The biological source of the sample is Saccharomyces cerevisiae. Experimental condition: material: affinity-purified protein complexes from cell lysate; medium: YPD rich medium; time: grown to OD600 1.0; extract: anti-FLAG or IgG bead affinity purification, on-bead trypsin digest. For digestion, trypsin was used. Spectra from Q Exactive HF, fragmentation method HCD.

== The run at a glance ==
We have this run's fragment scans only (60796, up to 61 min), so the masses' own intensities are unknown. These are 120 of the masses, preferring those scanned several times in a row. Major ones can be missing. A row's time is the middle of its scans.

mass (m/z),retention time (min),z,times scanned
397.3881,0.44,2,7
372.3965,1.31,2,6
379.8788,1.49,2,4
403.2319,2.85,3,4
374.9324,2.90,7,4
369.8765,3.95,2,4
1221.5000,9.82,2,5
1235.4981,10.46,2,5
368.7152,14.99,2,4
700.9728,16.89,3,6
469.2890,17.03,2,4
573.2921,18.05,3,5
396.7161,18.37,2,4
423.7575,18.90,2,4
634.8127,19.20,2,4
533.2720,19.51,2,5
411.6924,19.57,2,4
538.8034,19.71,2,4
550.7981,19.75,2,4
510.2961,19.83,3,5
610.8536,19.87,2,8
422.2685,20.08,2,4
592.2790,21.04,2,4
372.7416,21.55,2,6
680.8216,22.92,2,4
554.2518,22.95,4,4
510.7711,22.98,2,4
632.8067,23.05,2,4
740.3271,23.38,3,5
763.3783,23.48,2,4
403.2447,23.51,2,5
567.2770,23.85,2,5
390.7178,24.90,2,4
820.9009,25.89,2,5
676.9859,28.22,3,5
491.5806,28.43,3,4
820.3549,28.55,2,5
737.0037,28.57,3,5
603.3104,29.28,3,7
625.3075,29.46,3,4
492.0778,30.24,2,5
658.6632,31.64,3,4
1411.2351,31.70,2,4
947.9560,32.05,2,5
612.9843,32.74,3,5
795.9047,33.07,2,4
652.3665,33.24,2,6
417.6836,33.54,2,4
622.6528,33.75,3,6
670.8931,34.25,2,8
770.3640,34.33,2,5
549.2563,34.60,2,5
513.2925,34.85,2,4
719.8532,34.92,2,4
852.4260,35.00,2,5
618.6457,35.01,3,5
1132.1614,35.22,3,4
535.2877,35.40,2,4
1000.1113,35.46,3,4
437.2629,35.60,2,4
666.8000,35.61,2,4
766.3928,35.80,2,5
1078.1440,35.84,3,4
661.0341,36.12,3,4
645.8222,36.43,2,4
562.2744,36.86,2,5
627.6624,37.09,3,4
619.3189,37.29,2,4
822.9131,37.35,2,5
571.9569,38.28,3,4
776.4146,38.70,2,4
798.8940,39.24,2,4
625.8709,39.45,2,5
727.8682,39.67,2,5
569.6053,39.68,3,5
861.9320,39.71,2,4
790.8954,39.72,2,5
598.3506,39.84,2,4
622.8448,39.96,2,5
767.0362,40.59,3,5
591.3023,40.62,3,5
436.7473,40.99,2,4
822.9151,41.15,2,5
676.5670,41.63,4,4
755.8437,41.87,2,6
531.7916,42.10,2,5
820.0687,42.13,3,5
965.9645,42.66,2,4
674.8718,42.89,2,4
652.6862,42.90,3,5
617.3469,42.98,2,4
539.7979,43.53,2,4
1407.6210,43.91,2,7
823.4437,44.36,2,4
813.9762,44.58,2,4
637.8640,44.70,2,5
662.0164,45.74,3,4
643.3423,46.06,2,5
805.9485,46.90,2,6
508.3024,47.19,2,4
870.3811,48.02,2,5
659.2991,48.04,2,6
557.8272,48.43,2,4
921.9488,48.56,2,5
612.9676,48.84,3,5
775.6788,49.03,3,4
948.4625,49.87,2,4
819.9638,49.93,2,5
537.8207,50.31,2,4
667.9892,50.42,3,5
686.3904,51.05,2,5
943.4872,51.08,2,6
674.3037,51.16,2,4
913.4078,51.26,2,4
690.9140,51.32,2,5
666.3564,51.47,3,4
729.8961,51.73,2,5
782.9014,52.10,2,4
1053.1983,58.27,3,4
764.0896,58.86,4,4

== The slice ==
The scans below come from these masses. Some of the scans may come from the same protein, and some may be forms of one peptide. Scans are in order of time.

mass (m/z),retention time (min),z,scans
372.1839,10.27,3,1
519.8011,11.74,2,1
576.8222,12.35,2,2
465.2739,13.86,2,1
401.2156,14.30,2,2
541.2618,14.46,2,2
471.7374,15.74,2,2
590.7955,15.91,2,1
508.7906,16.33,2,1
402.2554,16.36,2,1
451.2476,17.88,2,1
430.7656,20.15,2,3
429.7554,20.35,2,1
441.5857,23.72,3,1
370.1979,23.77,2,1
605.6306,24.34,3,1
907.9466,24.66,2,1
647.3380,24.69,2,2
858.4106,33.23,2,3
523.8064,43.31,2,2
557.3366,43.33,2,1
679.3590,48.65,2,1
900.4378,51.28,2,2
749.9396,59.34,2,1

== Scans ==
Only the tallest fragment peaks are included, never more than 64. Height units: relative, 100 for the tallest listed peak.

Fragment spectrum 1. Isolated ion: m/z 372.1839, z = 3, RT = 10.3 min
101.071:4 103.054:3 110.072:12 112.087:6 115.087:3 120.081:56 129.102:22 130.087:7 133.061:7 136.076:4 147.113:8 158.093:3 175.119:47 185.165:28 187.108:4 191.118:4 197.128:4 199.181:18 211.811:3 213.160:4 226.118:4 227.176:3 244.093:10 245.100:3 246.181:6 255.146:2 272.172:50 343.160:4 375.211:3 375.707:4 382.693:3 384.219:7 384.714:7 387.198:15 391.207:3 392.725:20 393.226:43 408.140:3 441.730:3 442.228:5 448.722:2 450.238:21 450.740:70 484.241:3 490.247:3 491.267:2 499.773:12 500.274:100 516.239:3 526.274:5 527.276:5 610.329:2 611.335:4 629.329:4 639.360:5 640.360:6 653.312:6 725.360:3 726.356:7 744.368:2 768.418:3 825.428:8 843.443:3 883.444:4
Peak assignments: 147.113 is y1, 246.181 is y2, 490.247 is y4, 653.312 is y5, 391.207 is y6 2+, 448.722 is y7 2+, 484.241 is y8 2+, 129.102 is y1-H2O, 130.087 is y1-NH3, 382.693 is y6-NH3 2+, 191.118 is a2, 120.081 is Imm-F, 136.076 is Imm-Y
Peptide call: FADKYDEVK 90%
Source protein: Large ribosomal subunit protein eL8B (RPL8B, P29453) (or a close relative)

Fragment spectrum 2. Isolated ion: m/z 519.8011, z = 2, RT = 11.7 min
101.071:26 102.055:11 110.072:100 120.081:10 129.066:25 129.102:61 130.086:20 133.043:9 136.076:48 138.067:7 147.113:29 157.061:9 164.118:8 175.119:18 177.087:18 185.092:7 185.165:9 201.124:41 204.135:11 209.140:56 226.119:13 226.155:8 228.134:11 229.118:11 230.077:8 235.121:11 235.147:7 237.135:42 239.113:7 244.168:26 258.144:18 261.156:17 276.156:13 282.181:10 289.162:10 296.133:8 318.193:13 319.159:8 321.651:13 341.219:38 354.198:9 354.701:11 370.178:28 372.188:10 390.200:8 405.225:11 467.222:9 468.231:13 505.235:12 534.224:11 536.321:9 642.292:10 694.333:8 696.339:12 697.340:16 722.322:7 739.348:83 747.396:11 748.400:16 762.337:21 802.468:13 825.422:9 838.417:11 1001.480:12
Peak assignments: 147.113 is y1, 261.156 is y2, 390.200 is y3, 802.468 is y7, 237.135 is b2, 536.321 is b5, 129.102 is y1-H2O, 130.086 is y1-NH3, 372.188 is y3-H2O, 318.193 is b3-H2O, 405.225 is b4-H2O, 209.140 is a2, 102.055 is Imm-E, 110.072 is Imm-H
Peptide call: HVVSLIENK 99%
Source protein: Large ribosomal subunit protein eL8B (RPL8B, P29453)

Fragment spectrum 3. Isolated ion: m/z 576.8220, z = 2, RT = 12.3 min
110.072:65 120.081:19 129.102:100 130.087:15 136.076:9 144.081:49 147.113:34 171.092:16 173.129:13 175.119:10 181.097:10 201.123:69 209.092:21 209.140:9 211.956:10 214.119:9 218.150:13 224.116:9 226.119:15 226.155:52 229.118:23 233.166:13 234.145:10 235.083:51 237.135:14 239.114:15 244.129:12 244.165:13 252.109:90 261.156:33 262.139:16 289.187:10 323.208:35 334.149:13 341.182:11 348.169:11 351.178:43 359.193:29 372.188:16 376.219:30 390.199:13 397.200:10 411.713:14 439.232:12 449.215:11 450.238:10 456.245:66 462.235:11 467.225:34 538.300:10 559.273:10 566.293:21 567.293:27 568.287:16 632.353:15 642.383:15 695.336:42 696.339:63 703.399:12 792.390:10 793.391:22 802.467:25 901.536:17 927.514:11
Against scan 2, the neutral mass is about 114.04 Da heavier. Recurring here: scan 2's y1, y2, y3 and y7. Moved by the same mass: scan 2's b2 to 351.178 (b3 here).
Peak assignments: 147.113 is y1, 261.156 is y2, 390.199 is y3, 703.399 is y6, 802.467 is y7, 901.536 is y8, 252.109 is b2, 351.178 is b3, 129.102 is y1-H2O, 130.087 is y1-NH3, 244.129 is y2-NH3, 372.188 is y3-H2O, 235.083 is b2-NH3, 334.149 is b3-NH3, 632.353 is b6-H2O, 224.116 is a2, 110.072 is Imm-H
Peptide call: NHVVSLIENK 99%
Source protein: Large ribosomal subunit protein eL8B (RPL8B, P29453)

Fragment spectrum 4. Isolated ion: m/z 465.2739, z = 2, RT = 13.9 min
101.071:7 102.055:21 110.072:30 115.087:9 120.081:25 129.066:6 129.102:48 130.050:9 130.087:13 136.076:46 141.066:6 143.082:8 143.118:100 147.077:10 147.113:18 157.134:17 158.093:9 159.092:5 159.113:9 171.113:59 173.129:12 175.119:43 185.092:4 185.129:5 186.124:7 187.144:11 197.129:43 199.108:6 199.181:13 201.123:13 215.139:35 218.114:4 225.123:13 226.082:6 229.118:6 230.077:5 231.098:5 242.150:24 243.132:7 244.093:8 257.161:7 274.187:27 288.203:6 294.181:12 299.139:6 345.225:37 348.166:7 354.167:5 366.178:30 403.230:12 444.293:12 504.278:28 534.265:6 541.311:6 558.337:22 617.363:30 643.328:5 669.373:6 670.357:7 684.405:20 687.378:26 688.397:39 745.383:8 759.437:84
Peak assignments: 175.119 is y1, 274.187 is y2, 403.230 is y3, 504.278 is y4, 617.363 is y5, 688.397 is y6, 759.437 is y7, 171.113 is b2, 242.150 is b3, 158.093 is y1-NH3, 257.161 is y2-NH3, 143.118 is a2, 102.055 is Imm-E
Peptide call: AVAALTEVR 99%
Source protein: Large ribosomal subunit protein eL8B (RPL8B, P29453) (or a close relative)

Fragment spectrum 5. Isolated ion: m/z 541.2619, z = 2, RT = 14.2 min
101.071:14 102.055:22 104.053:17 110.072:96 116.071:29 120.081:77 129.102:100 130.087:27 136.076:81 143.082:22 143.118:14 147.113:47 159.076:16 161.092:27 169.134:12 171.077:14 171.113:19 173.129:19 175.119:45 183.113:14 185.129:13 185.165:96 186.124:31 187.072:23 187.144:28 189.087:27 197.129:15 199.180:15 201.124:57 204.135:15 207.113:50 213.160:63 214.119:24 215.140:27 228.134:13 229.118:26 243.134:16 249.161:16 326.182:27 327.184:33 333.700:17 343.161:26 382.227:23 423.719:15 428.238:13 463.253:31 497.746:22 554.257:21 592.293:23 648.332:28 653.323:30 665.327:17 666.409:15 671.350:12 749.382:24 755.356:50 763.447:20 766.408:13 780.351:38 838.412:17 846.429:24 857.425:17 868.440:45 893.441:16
Peak assignments: 147.113 is y1, 665.327 is y6, 780.351 is y7, 893.441 is y8, 497.746 is y9 2+, 189.087 is b2, 129.102 is y1-H2O, 130.087 is y1-NH3, 171.077 is b2-H2O, 161.092 is a2, 120.081 is Imm-F
Peptide call: STIDANFADK 90%
Source protein: Large ribosomal subunit protein eL8B (RPL8B, P29453) (or a close relative)

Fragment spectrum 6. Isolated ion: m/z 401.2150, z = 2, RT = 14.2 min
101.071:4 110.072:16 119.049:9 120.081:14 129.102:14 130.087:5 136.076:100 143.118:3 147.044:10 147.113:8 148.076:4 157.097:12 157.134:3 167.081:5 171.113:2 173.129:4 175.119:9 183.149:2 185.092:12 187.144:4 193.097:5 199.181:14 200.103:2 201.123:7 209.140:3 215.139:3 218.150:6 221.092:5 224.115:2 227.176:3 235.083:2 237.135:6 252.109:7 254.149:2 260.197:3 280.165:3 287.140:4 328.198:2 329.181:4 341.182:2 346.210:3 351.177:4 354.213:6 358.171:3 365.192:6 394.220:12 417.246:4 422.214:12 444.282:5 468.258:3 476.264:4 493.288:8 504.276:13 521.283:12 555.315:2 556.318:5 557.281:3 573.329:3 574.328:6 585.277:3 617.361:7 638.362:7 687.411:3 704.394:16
Peak assignments: 354.213 is y3, 468.258 is y4, 638.362 is y6, 221.092 is b2, 585.277 is b5, 193.097 is a2, 557.281 is a5, 351.177 is int NHV, 365.192 is int LNH, 422.214 is int GLNH, 110.072 is Imm-H, 136.076 is Imm-Y
Peptide call: YGLNHVV 80%
Source protein: Large ribosomal subunit protein eL8B (RPL8B, P29453) (or a close relative), if the peptide is right

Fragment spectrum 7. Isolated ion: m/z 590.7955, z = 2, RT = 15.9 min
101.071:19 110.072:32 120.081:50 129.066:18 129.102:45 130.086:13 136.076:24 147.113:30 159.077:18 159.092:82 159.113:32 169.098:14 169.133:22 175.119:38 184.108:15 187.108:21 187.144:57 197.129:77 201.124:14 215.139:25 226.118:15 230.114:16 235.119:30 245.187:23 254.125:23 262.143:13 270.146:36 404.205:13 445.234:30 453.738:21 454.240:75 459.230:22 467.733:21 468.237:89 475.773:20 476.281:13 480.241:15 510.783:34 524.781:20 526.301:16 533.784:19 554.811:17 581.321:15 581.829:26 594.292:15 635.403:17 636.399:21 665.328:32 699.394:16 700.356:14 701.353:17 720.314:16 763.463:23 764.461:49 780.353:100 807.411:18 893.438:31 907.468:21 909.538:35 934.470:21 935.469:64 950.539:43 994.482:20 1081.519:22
Compared with scan 5, this peptide measures about 99.07 Da heavier. Shared peaks include that scan's y1, y6, y7 and y8.
Peak assignments: 147.113 is y1, 262.143 is y2, 480.241 is y4, 594.292 is y5, 665.328 is y6, 780.353 is y7, 893.438 is y8, 994.482 is y9, 1081.519 is y10, 187.108 is b2, 701.353 is b7, 129.102 is y1-H2O, 130.086 is y1-NH3, 169.098 is b2-H2O, 270.146 is b3-H2O, 159.113 is a2, 120.081 is Imm-F
Peptide call: VSTIDANFADK 99%
Source protein: Large ribosomal subunit protein eL8B (RPL8B, P29453) (or a close relative)

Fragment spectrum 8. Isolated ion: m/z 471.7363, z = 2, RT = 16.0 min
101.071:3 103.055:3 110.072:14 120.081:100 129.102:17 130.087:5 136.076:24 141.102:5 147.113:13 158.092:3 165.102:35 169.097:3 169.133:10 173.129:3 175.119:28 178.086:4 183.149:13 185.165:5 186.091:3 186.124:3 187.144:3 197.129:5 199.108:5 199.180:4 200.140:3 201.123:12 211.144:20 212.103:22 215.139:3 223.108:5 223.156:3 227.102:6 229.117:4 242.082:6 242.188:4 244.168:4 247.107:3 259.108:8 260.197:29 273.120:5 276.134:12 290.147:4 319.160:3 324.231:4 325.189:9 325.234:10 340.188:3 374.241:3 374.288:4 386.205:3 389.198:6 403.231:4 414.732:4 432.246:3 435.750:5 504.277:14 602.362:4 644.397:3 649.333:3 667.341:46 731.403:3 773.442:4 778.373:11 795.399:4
Peak assignments: 175.119 is y1, 290.147 is y2, 403.231 is y3, 504.277 is y4, 667.341 is y5, 795.399 is y6, 276.134 is b2, 158.092 is y1-NH3, 273.120 is y2-NH3, 386.205 is y3-NH3, 649.333 is y5-H2O, 778.373 is y6-NH3, 389.198 is y6-H2O 2+, 259.108 is b2-NH3, 187.144 is int TL-CO, 197.129 is int TL-H2O, 201.123 is int LD-CO, 215.139 is int TL, 229.117 is int LD, 101.071 is Imm-Q, 120.081 is Imm-F, 136.076 is Imm-Y
Peptide call: FQYTLDR 99%
Source protein: Large ribosomal subunit protein eL8B (RPL8B, P29453) (or a close relative)

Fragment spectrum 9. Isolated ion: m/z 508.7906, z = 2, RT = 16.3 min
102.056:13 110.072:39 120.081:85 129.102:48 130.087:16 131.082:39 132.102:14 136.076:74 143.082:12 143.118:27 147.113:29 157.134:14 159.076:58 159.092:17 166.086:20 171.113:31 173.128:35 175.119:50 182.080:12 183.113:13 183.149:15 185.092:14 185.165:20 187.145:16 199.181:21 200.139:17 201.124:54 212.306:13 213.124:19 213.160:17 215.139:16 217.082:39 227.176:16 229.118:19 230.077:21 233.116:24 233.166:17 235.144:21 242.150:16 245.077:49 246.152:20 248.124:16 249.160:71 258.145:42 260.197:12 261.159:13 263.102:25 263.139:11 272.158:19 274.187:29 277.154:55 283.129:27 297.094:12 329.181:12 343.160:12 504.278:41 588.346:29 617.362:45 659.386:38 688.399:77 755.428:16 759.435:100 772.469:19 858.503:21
Relative to scan 4, this peptide measures about 87.03 Da heavier. Shared peaks include that scan's y1, y2, y4, y5, y6 and y7. Shifted by that mass: that scan's b2 to 258.145 (b3 here), b3 to 329.181 (b4 here).
Peak assignments: 175.119 is y1, 274.187 is y2, 504.278 is y4, 617.362 is y5, 688.399 is y6, 759.435 is y7, 858.503 is y8, 159.076 is b2, 258.145 is b3, 329.181 is b4, 131.082 is a2, 242.150 is int AVA, 102.056 is Imm-E
Peptide call: SAVAALTEVR 99%
Source protein: Large ribosomal subunit protein eL8B (RPL8B, P29453) (or a close relative)

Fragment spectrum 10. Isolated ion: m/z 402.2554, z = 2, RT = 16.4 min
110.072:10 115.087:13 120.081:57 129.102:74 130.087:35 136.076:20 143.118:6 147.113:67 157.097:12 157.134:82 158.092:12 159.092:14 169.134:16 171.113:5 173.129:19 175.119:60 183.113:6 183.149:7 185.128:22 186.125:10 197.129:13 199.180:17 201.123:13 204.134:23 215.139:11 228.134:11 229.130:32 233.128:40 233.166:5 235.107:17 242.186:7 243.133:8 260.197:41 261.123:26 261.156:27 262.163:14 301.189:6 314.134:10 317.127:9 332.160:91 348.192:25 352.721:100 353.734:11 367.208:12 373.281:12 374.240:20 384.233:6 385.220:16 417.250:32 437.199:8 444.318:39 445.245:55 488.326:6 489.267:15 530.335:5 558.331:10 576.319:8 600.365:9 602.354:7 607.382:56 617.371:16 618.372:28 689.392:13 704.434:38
Peak assignments: 147.113 is y1, 260.197 is y2, 373.281 is y3, 444.318 is y4, 607.382 is y5, 704.434 is y6, 352.721 is y6 2+, 197.129 is b2, 129.102 is y1-H2O, 130.087 is y1-NH3, 242.186 is y2-H2O, 169.134 is a2, 332.160 is int PYA, 348.192 is int YAI, 445.245 is int PYAI, 558.331 is int PYAII, 136.076 is Imm-Y
Peptide call: VPYAIIK 99%
Source protein: Large ribosomal subunit protein eL8B (RPL8B, P29453)

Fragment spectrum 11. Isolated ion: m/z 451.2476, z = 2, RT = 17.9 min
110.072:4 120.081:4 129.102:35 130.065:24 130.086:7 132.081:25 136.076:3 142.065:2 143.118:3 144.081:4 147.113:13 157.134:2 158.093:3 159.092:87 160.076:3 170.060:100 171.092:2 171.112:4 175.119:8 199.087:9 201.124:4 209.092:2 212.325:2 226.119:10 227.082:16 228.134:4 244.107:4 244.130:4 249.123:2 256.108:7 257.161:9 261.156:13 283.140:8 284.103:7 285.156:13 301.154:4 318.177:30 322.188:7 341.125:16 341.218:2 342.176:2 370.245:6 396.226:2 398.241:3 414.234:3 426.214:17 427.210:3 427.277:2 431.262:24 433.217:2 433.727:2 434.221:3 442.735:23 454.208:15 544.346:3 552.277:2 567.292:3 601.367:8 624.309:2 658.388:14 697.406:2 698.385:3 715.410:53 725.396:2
Peak assignments: 147.113 is y1, 261.156 is y2, 318.177 is y3, 431.262 is y4, 544.346 is y5, 601.367 is y6, 658.388 is y7, 715.410 is y8, 244.107 is b2, 129.102 is y1-H2O, 130.086 is y1-NH3, 244.130 is y2-NH3, 301.154 is y3-NH3, 414.234 is y4-NH3, 698.385 is y8-NH3, 442.735 is precursor-NH3 2+, 143.118 is int GI-CO, 171.112 is int GI, 228.134 is int GGI, 285.156 is int LGN, 341.218 is int GGIL, 398.241 is int ILGN, 159.092 is Imm-W
Peptide call: WGGGILGNK 99%
Source protein: Large ribosomal subunit protein eL8B (RPL8B, P29453) (or a close relative)

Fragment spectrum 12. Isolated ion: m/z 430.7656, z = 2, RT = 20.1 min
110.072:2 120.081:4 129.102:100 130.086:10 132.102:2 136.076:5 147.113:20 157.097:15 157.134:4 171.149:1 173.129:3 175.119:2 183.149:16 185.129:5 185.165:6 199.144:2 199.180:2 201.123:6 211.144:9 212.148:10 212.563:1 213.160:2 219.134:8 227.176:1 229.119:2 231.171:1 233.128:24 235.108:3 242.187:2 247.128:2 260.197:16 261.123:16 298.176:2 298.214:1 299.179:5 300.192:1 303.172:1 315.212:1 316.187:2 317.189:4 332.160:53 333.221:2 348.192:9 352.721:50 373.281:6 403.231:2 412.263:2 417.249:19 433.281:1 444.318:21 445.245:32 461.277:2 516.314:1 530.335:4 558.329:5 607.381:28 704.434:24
Relative to scan 10, this peptide measures about 57.02 Da heavier. Shared peaks include scan 10's y1, y2, y3, y4, y5, y6 and y6 2+.
Peak assignments: 147.113 is y1, 260.197 is y2, 373.281 is y3, 444.318 is y4, 607.381 is y5, 704.434 is y6, 352.721 is y6 2+, 157.097 is b2, 130.086 is y1-NH3, 242.187 is y2-H2O, 129.102 is a2, 157.134 is int AI-CO, 185.129 is int AI, 199.180 is int II-CO, 227.176 is int II, 233.128 is int PY-CO, 235.108 is int YA, 261.123 is int PY, 298.214 is int AII, 332.160 is int PYA, 348.192 is int YAI, 445.245 is int PYAI, 461.277 is int YAII, 558.329 is int PYAII, 136.076 is Imm-Y
Peptide call: GVPYAIIK 99%
Source protein: Large ribosomal subunit protein eL8B (RPL8B, P29453)

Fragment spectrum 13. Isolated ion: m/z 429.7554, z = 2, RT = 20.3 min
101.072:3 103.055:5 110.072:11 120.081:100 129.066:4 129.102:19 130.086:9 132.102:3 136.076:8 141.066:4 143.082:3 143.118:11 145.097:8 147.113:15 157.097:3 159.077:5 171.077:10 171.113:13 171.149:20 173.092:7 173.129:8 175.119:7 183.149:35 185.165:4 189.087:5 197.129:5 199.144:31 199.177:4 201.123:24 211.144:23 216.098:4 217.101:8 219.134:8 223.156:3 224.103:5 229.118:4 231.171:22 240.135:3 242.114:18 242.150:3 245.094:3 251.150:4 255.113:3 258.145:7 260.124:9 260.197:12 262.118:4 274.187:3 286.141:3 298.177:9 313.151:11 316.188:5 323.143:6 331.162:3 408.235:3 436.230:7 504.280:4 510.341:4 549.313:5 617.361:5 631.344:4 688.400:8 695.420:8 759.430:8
Against scan 4, the neutral mass is about 71.04 Da lighter. Shared peaks include that scan's y1, y2, y4, y5, y6 and y7. Moved by the same mass: that scan's b3 to 171.113 (b2 here).
Peak assignments: 175.119 is y1, 274.187 is y2, 504.280 is y4, 617.361 is y5, 688.400 is y6, 759.430 is y7, 171.113 is b2, 242.150 is b3, 143.118 is a2
Peptide call: VAALTEVR 90%
Source protein: Large ribosomal subunit protein eL8B (RPL8B, P29453) (or a close relative)

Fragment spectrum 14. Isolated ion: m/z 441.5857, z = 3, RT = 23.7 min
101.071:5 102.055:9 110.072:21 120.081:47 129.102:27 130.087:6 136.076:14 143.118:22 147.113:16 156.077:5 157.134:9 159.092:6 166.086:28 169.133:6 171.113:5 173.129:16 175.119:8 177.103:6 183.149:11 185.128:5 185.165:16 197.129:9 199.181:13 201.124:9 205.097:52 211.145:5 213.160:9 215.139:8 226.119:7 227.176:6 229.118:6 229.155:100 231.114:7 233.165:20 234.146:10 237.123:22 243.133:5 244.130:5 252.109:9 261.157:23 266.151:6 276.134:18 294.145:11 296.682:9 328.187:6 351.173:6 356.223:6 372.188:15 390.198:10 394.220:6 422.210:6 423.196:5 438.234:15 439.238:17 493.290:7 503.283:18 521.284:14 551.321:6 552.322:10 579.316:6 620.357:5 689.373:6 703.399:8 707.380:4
Compared with scan 3, the neutral mass is about 170.11 Da heavier. Recurring here: that scan's y1, y2, y3 and y6. Moved by the same mass: scan 3's b2 to 422.210 (b4 here), b3 to 521.284 (b5 here).
Peak assignments: 147.113 is y1, 261.157 is y2, 390.198 is y3, 503.283 is y4, 703.399 is y6, 171.113 is b2, 422.210 is b4, 521.284 is b5, 620.357 is b6, 707.380 is b7, 129.102 is y1-H2O, 130.087 is y1-NH3, 244.130 is y2-NH3, 372.188 is y3-H2O, 689.373 is b7-H2O, 143.118 is a2, 394.220 is a4, 493.290 is a5, 102.055 is Imm-E, 110.072 is Imm-H
Peptide call: GLNHVVSLIENK 99%
Source protein: Large ribosomal subunit protein eL8B (RPL8B, P29453)

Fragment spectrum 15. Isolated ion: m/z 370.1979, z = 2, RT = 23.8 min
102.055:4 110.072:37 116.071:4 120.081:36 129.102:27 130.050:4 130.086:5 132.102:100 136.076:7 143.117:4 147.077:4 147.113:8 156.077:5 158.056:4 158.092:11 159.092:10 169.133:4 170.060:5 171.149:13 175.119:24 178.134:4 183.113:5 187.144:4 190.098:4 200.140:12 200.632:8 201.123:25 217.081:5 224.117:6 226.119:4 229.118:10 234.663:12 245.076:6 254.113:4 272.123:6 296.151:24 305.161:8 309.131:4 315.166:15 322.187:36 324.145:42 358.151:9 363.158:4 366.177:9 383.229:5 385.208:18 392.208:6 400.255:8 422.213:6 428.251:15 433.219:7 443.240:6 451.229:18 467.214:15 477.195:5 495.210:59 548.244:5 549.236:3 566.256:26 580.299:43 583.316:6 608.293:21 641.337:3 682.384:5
Peak assignments: 132.102 is y1, 324.145 is b2, 495.210 is b5, 608.293 is b6, 363.158 is b3-H2O, 477.195 is b5-H2O, 296.151 is a2, 467.214 is a5, 580.299 is a6, 358.151 is int WGGG, 110.072 is Imm-H, 159.092 is Imm-W
Peptide call: HWGGGIL 65%
Source protein: Large ribosomal subunit protein eL8B (RPL8B, P29453) (or a close relative), if the peptide is right

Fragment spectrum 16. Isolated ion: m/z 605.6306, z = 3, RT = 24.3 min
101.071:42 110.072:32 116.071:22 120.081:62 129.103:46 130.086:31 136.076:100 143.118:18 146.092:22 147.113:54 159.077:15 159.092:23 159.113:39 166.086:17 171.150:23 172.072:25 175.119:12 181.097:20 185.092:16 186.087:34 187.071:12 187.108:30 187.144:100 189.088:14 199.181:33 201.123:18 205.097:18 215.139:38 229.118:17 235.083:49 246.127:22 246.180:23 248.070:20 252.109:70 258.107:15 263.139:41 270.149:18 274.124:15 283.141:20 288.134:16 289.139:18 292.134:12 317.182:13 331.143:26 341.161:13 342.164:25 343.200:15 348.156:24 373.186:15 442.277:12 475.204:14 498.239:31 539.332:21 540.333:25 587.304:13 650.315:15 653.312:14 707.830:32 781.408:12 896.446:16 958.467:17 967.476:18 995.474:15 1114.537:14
Relative to scan 7, this peptide measures about 634.29 Da heavier. Shared peaks include scan 7's b2 and y1. Moved by the same mass: that scan's y2 to 896.446 (y7 here), y4 to 1114.537 (y9 here).
Peak assignments: 147.113 is y1, 246.180 is y2, 653.312 is y5, 781.408 is y6, 896.446 is y7, 967.476 is y8, 1114.537 is y9, 650.315 is y11 2+, 707.830 is y12 2+, 187.108 is b2, 587.304 is b6, 129.103 is y1-H2O, 130.086 is y1-NH3, 270.149 is b3-H2O, 159.113 is a2, 120.081 is Imm-F, 136.076 is Imm-Y
Peptide call: VSTIDANFADKYDEVK 99%
Source protein: Large ribosomal subunit protein eL8B (RPL8B, P29453) (or a close relative)

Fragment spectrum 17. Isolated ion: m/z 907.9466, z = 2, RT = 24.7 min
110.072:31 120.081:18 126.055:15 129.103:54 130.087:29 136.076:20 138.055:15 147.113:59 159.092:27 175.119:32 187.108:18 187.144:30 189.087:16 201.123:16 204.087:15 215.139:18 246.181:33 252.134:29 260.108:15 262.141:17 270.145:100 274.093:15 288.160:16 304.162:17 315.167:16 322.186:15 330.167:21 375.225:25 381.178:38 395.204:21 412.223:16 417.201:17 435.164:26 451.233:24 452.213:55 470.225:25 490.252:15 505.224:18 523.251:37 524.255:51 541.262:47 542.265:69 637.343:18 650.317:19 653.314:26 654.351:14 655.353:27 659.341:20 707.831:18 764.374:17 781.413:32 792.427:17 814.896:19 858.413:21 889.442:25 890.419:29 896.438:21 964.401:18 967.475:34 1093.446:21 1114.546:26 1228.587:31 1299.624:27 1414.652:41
The same neutral mass as scan 16, at another charge and at about the same time. Shared peaks include that scan's y2, y5, y6, y7, y8, y9, y11 2+ and y12 2+.
Peak assignments: 147.113 is y1, 246.181 is y2, 375.225 is y3, 490.252 is y4, 653.314 is y5, 781.413 is y6, 896.438 is y7, 967.475 is y8, 1114.546 is y9, 1228.587 is y10, 1299.624 is y11, 650.317 is y11 2+, 1414.652 is y12, 707.831 is y12 2+, 764.374 is y13 2+, 814.896 is y14 2+, 858.413 is y15 2+, 187.108 is b2, 129.103 is y1-H2O, 130.087 is y1-NH3, 270.145 is b3-H2O, 315.167 is int ADK, 330.167 is int TID, 417.201 is int STID, 120.081 is Imm-F, 136.076 is Imm-Y
Peptide call: VSTIDANFADKYDEVK 99%
Source protein: Large ribosomal subunit protein eL8B (RPL8B, P29453) (or a close relative)

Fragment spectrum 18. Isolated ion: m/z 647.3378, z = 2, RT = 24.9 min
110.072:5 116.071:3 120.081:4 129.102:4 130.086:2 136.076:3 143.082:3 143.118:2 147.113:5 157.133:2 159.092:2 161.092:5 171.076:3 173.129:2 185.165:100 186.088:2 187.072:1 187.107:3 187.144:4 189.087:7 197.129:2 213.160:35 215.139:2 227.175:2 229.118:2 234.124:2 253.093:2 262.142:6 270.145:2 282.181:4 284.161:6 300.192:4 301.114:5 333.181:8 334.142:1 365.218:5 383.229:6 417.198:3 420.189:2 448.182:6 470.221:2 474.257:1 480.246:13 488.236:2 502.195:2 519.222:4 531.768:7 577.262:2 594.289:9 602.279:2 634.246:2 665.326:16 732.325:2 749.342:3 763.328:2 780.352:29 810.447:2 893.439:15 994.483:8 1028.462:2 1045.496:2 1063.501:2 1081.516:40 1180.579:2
Against scan 7, the neutral mass is about 113.08 Da heavier. Shared peaks include scan 7's y2, y4, y5, y6, y7, y8, y9 and y10. Shifted by that mass: scan 7's b2 to 300.192 (b3 here).
Peak assignments: 147.113 is y1, 262.142 is y2, 480.246 is y4, 594.289 is y5, 665.326 is y6, 780.352 is y7, 893.439 is y8, 994.483 is y9, 1081.516 is y10, 1180.579 is y11, 213.160 is b2, 300.192 is b3, 129.102 is y1-H2O, 130.086 is y1-NH3, 577.262 is y5-NH3, 763.328 is y7-NH3, 1063.501 is y10-H2O, 282.181 is b3-H2O, 383.229 is b4-H2O, 185.165 is a2, 161.092 is int ST-CO, 171.076 is int ST-H2O, 186.088 is int AN, 187.072 is int DA, 187.107 is int VS, 187.144 is int TI-CO, 189.087 is int ST, 197.129 is int TI-H2O, 215.139 is int TI, 229.118 is int ID, 301.114 is int DAN, 334.142 is int FAD, 417.198 is int STID, 448.182 is int DANF, 120.081 is Imm-F
Peptide call: LVSTIDANFADK 99%
Source protein: Large ribosomal subunit protein eL8B (RPL8B, P29453) (or a close relative)

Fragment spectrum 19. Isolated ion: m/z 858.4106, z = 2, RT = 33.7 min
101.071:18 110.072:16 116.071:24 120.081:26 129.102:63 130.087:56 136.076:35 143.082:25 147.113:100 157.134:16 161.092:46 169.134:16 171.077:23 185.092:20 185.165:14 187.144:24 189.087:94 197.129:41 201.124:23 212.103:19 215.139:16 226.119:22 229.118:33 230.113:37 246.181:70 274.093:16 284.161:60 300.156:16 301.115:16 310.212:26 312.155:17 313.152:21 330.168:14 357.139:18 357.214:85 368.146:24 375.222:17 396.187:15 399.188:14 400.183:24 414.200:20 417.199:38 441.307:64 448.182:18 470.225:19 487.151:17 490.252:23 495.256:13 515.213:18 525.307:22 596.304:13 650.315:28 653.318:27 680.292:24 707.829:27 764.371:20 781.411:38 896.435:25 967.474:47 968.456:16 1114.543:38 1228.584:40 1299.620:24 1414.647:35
Compared with scan 16, this peptide measures about 99.06 Da lighter. Shared peaks include scan 16's y2, y5, y6, y7, y8, y9, y11 2+ and y12 2+.
Peak assignments: 147.113 is y1, 246.181 is y2, 375.222 is y3, 490.252 is y4, 653.318 is y5, 781.411 is y6, 896.435 is y7, 967.474 is y8, 1114.543 is y9, 1228.584 is y10, 1299.620 is y11, 650.315 is y11 2+, 1414.647 is y12, 707.829 is y12 2+, 764.371 is y13 2+, 189.087 is b2, 417.199 is b4, 129.102 is y1-H2O, 130.087 is y1-NH3, 357.214 is y3-H2O, 171.077 is b2-H2O, 284.161 is b3-H2O, 399.188 is b4-H2O, 470.225 is b5-H2O, 161.092 is a2, 187.144 is int TI-CO, 197.129 is int TI-H2O, 201.124 is int ID-CO, 215.139 is int TI, 229.118 is int ID, 300.156 is int IDA, 301.115 is int DAN, 312.155 is int TID-H2O, 330.168 is int TID, 414.200 is int IDAN, 448.182 is int DANF, 120.081 is Imm-F, 136.076 is Imm-Y
Peptide call: STIDANFADKYDEVK 99%
Source protein: Large ribosomal subunit protein eL8B (RPL8B, P29453) (or a close relative)

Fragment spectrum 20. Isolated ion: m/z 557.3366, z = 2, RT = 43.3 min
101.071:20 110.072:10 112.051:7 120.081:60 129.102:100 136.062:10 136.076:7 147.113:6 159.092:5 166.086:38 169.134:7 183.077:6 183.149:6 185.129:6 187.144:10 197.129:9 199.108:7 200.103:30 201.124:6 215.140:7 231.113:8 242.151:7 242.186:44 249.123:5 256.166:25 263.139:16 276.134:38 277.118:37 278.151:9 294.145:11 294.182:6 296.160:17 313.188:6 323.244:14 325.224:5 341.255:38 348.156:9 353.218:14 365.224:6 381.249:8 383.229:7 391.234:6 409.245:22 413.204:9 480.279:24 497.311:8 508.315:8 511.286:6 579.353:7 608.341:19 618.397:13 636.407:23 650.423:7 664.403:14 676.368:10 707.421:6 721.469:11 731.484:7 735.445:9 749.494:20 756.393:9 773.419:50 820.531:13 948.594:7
Peak assignments: 166.086 is y1, 294.145 is y2, 676.368 is y6, 773.419 is y7, 242.186 is b2, 341.255 is b3, 636.407 is b6, 749.494 is b7, 820.531 is b8, 948.594 is b9, 276.134 is y2-H2O, 277.118 is y2-NH3, 348.156 is y3-NH3, 756.393 is y7-NH3, 323.244 is b3-H2O, 618.397 is b6-H2O, 731.484 is b7-H2O, 169.134 is int VP-CO, 185.129 is int IA, 187.144 is int TI-CO, 197.129 is int VP, 199.108 is int PT, 200.103 is int AQ, 215.140 is int TI, 278.151 is int PPT-H2O, 294.182 is int VPP, 296.160 is int PPT, 313.188 is int IAQ, 325.224 is int KVP, 383.229 is int PTIA, 409.245 is int PPTI, 480.279 is int PPTIA, 511.286 is int PTIAQ, 608.341 is int PPTIAQ, 101.071 is Imm-Q, 120.081 is Imm-F
Peptide call: LKVPPTIAQF 99%
Source protein: Large ribosomal subunit protein eL8B (RPL8B, P29453) (or a close relative)

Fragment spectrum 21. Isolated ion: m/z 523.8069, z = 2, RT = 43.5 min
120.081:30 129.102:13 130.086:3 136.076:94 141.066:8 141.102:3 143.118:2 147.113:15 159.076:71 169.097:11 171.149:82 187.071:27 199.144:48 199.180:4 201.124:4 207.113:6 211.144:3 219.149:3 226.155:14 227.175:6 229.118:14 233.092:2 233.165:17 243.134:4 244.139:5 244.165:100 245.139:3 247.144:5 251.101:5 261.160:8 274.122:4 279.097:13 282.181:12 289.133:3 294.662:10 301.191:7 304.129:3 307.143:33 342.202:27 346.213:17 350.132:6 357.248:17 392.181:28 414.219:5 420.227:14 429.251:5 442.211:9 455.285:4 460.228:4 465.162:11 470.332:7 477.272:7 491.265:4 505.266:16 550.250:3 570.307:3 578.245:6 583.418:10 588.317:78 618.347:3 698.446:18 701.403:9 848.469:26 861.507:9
Peak assignments: 147.113 is y1, 307.143 is y2, 420.227 is y3, 491.265 is y4, 588.317 is y5, 294.662 is y5 2+, 701.403 is y6, 848.469 is y7, 199.144 is b2, 346.213 is b3, 129.102 is y1-H2O, 130.086 is y1-NH3, 289.133 is y2-H2O, 171.149 is a2, 282.181 is int LPA, 429.251 is int FLPA, 442.211 is int PALC(cam), 120.081 is Imm-F
Peptide call: VVFLPALC(cam)K 99%
Source protein: Large ribosomal subunit protein eL8B (RPL8B, P29453) (or a close relative)

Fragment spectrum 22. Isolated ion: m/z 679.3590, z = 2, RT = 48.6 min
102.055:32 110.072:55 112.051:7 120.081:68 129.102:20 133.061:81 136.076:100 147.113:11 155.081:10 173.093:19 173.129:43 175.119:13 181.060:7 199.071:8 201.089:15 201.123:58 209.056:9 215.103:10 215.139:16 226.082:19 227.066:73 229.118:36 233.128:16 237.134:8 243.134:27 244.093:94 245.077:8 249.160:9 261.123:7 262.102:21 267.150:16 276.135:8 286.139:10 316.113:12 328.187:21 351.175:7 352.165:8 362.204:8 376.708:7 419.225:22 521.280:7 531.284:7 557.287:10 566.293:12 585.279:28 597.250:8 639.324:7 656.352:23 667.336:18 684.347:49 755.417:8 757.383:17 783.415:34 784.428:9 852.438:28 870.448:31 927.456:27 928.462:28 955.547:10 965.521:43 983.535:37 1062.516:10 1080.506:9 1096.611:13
Peak assignments: 133.061 is y1, 262.102 is y2, 585.279 is b5, 684.347 is b6, 783.415 is b7, 870.448 is b8, 983.535 is b9, 1096.611 is b10, 244.093 is y2-H2O, 245.077 is y2-NH3, 557.287 is y5-H2O, 852.438 is b8-H2O, 965.521 is b9-H2O, 656.352 is a6, 755.417 is a7, 173.129 is int SL-CO, 201.123 is int SL, 215.139 is int IE-CO, 237.134 is int HV, 243.134 is int IE, 351.175 is int NHV, 102.055 is Imm-E, 110.072 is Imm-H, 136.076 is Imm-Y
Peptide call: YGLNHVVSLIEN 99%
Source protein: Large ribosomal subunit protein eL8B (RPL8B, P29453)

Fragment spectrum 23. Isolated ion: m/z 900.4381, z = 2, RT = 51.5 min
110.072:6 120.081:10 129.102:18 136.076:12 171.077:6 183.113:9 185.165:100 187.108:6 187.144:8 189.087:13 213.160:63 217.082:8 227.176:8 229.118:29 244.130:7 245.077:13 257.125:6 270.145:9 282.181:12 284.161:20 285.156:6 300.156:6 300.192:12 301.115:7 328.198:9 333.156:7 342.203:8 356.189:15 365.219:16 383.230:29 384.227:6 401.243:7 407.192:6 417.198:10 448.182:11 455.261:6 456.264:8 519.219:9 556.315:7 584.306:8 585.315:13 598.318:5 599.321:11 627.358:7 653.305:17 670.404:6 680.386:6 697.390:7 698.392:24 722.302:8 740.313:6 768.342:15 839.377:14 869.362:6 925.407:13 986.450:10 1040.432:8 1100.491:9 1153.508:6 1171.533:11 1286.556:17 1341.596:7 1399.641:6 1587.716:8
Compared with scan 18, this peptide measures about 506.20 Da heavier. Recurring here: that scan's b2 and b3. Shifted by that mass: scan 18's y2 to 768.342 (y6 here), y4 to 986.450 (y8 here), y5 to 1100.491 (y9 here), y6 to 1171.533 (y10 here), y7 to 1286.556 (y11 here).
Peak assignments: 768.342 is y6, 839.377 is y7, 986.450 is y8, 1100.491 is y9, 1171.533 is y10, 1286.556 is y11, 1399.641 is y12, 1587.716 is y14, 213.160 is b2, 300.192 is b3, 401.243 is b4, 229.118 is y2-H2O, 1153.508 is y10-H2O, 282.181 is b3-H2O, 383.230 is b4-H2O, 185.165 is a2, 171.077 is int ST-H2O, 187.108 is int VS, 189.087 is int ST, 217.082 is int DE-CO, 244.130 is int DK, 245.077 is int DE, 300.156 is int IDA, 301.115 is int DAN, 333.156 is int ANF, 407.192 is int DKY, 417.198 is int STID, 448.182 is int DANF, 120.081 is Imm-F, 136.076 is Imm-Y
Peptide call: LVSTIDANFADKYDEV 99%
Source protein: Large ribosomal subunit protein eL8B (RPL8B, P29453) (or a close relative)

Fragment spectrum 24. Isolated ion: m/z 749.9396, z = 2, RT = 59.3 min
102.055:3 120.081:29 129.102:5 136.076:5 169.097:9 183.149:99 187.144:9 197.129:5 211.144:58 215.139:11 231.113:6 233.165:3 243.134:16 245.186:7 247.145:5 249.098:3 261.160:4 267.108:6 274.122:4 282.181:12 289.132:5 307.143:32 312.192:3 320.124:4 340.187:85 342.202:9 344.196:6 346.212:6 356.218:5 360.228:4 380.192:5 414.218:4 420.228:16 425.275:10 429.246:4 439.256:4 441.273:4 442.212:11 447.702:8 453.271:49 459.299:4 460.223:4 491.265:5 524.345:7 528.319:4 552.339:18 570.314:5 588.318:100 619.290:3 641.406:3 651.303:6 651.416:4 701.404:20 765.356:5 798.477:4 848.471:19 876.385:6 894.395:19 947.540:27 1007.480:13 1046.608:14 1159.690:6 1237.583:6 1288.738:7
Compared with scan 21, this peptide measures about 452.27 Da heavier. The peaks in common include that scan's y2, y3, y4, y5, y6 and y7. Moved by the same mass: that scan's b3 to 798.477 (b7 here).
Peak assignments: 307.143 is y2, 420.228 is y3, 491.265 is y4, 588.318 is y5, 701.404 is y6, 848.471 is y7, 947.540 is y8, 1046.608 is y9, 1159.690 is y10, 1288.738 is y11, 211.144 is b2, 340.187 is b3, 453.271 is b4, 552.339 is b5, 798.477 is b7, 129.102 is y1-H2O, 289.132 is y2-H2O, 183.149 is a2, 312.192 is a3, 425.275 is a4, 524.345 is a5, 169.097 is int PA, 215.139 is int IE-CO, 233.165 is int FL-CO, 243.134 is int IE, 247.145 is int VF, 261.160 is int FL, 274.122 is int LC(cam), 282.181 is int LPA, 342.202 is int ELV, 346.212 is int VVF, 356.218 is int IEL, 360.228 is int VFL, 441.273 is int ELVV, 442.212 is int PALC(cam), 459.299 is int LVVF, 102.055 is Imm-E, 120.081 is Imm-F
Peptide call: PIELVVFLPALC(cam)K 99%
Source protein: Large ribosomal subunit protein eL8B (RPL8B, P29453) (or a close relative)

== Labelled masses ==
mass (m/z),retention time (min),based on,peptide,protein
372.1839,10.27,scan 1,FADKYDEVK,RPL8B (or a close relative)
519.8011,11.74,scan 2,HVVSLIENK,RPL8B
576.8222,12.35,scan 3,NHVVSLIENK,RPL8B
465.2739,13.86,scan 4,AVAALTEVR,RPL8B (or a close relative)
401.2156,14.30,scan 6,YGLNHVV (uncertain),"RPL8B (or a close relative), if the peptide is right"
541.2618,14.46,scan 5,STIDANFADK,RPL8B (or a close relative)
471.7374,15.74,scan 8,FQYTLDR,RPL8B (or a close relative)
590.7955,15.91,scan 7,VSTIDANFADK,RPL8B (or a close relative)
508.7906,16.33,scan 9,SAVAALTEVR,RPL8B (or a close relative)
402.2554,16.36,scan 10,VPYAIIK,RPL8B
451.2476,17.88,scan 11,WGGGILGNK,RPL8B (or a close relative)
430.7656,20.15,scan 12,GVPYAIIK,RPL8B
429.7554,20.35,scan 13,VAALTEVR,RPL8B (or a close relative)
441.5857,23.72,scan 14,GLNHVVSLIENK,RPL8B
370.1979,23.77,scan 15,HWGGGIL (uncertain),"RPL8B (or a close relative), if the peptide is right"
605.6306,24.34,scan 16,VSTIDANFADKYDEVK,RPL8B (or a close relative)
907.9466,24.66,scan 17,VSTIDANFADKYDEVK,RPL8B (or a close relative)
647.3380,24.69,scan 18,LVSTIDANFADK,RPL8B (or a close relative)
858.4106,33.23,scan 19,STIDANFADKYDEVK,RPL8B (or a close relative)
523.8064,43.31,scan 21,VVFLPALC(cam)K,RPL8B (or a close relative)
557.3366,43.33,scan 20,LKVPPTIAQF,RPL8B (or a close relative)
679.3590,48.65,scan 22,YGLNHVVSLIEN,RPL8B
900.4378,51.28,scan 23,LVSTIDANFADKYDEV,RPL8B (or a close relative)
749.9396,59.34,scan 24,PIELVVFLPALC(cam)K,RPL8B (or a close relative)

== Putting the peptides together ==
- Scans 1, 2, 3, 4, 5, 7, 8, 9, 10, 11, 12, 13, 14, 16, 17, 18, 19, 20, 21, 22, 23 and 24: 21 peptides of Large ribosomal subunit protein eL8B (RPL8B, P29453). These scans cover residues 69-84, 134-146, 159-171, 174-181, 195-204, 214-230 and 233-241 of its 256 residues. 15 of the peptides could also come from a close relative. Scans 6 and 15 may belong here too.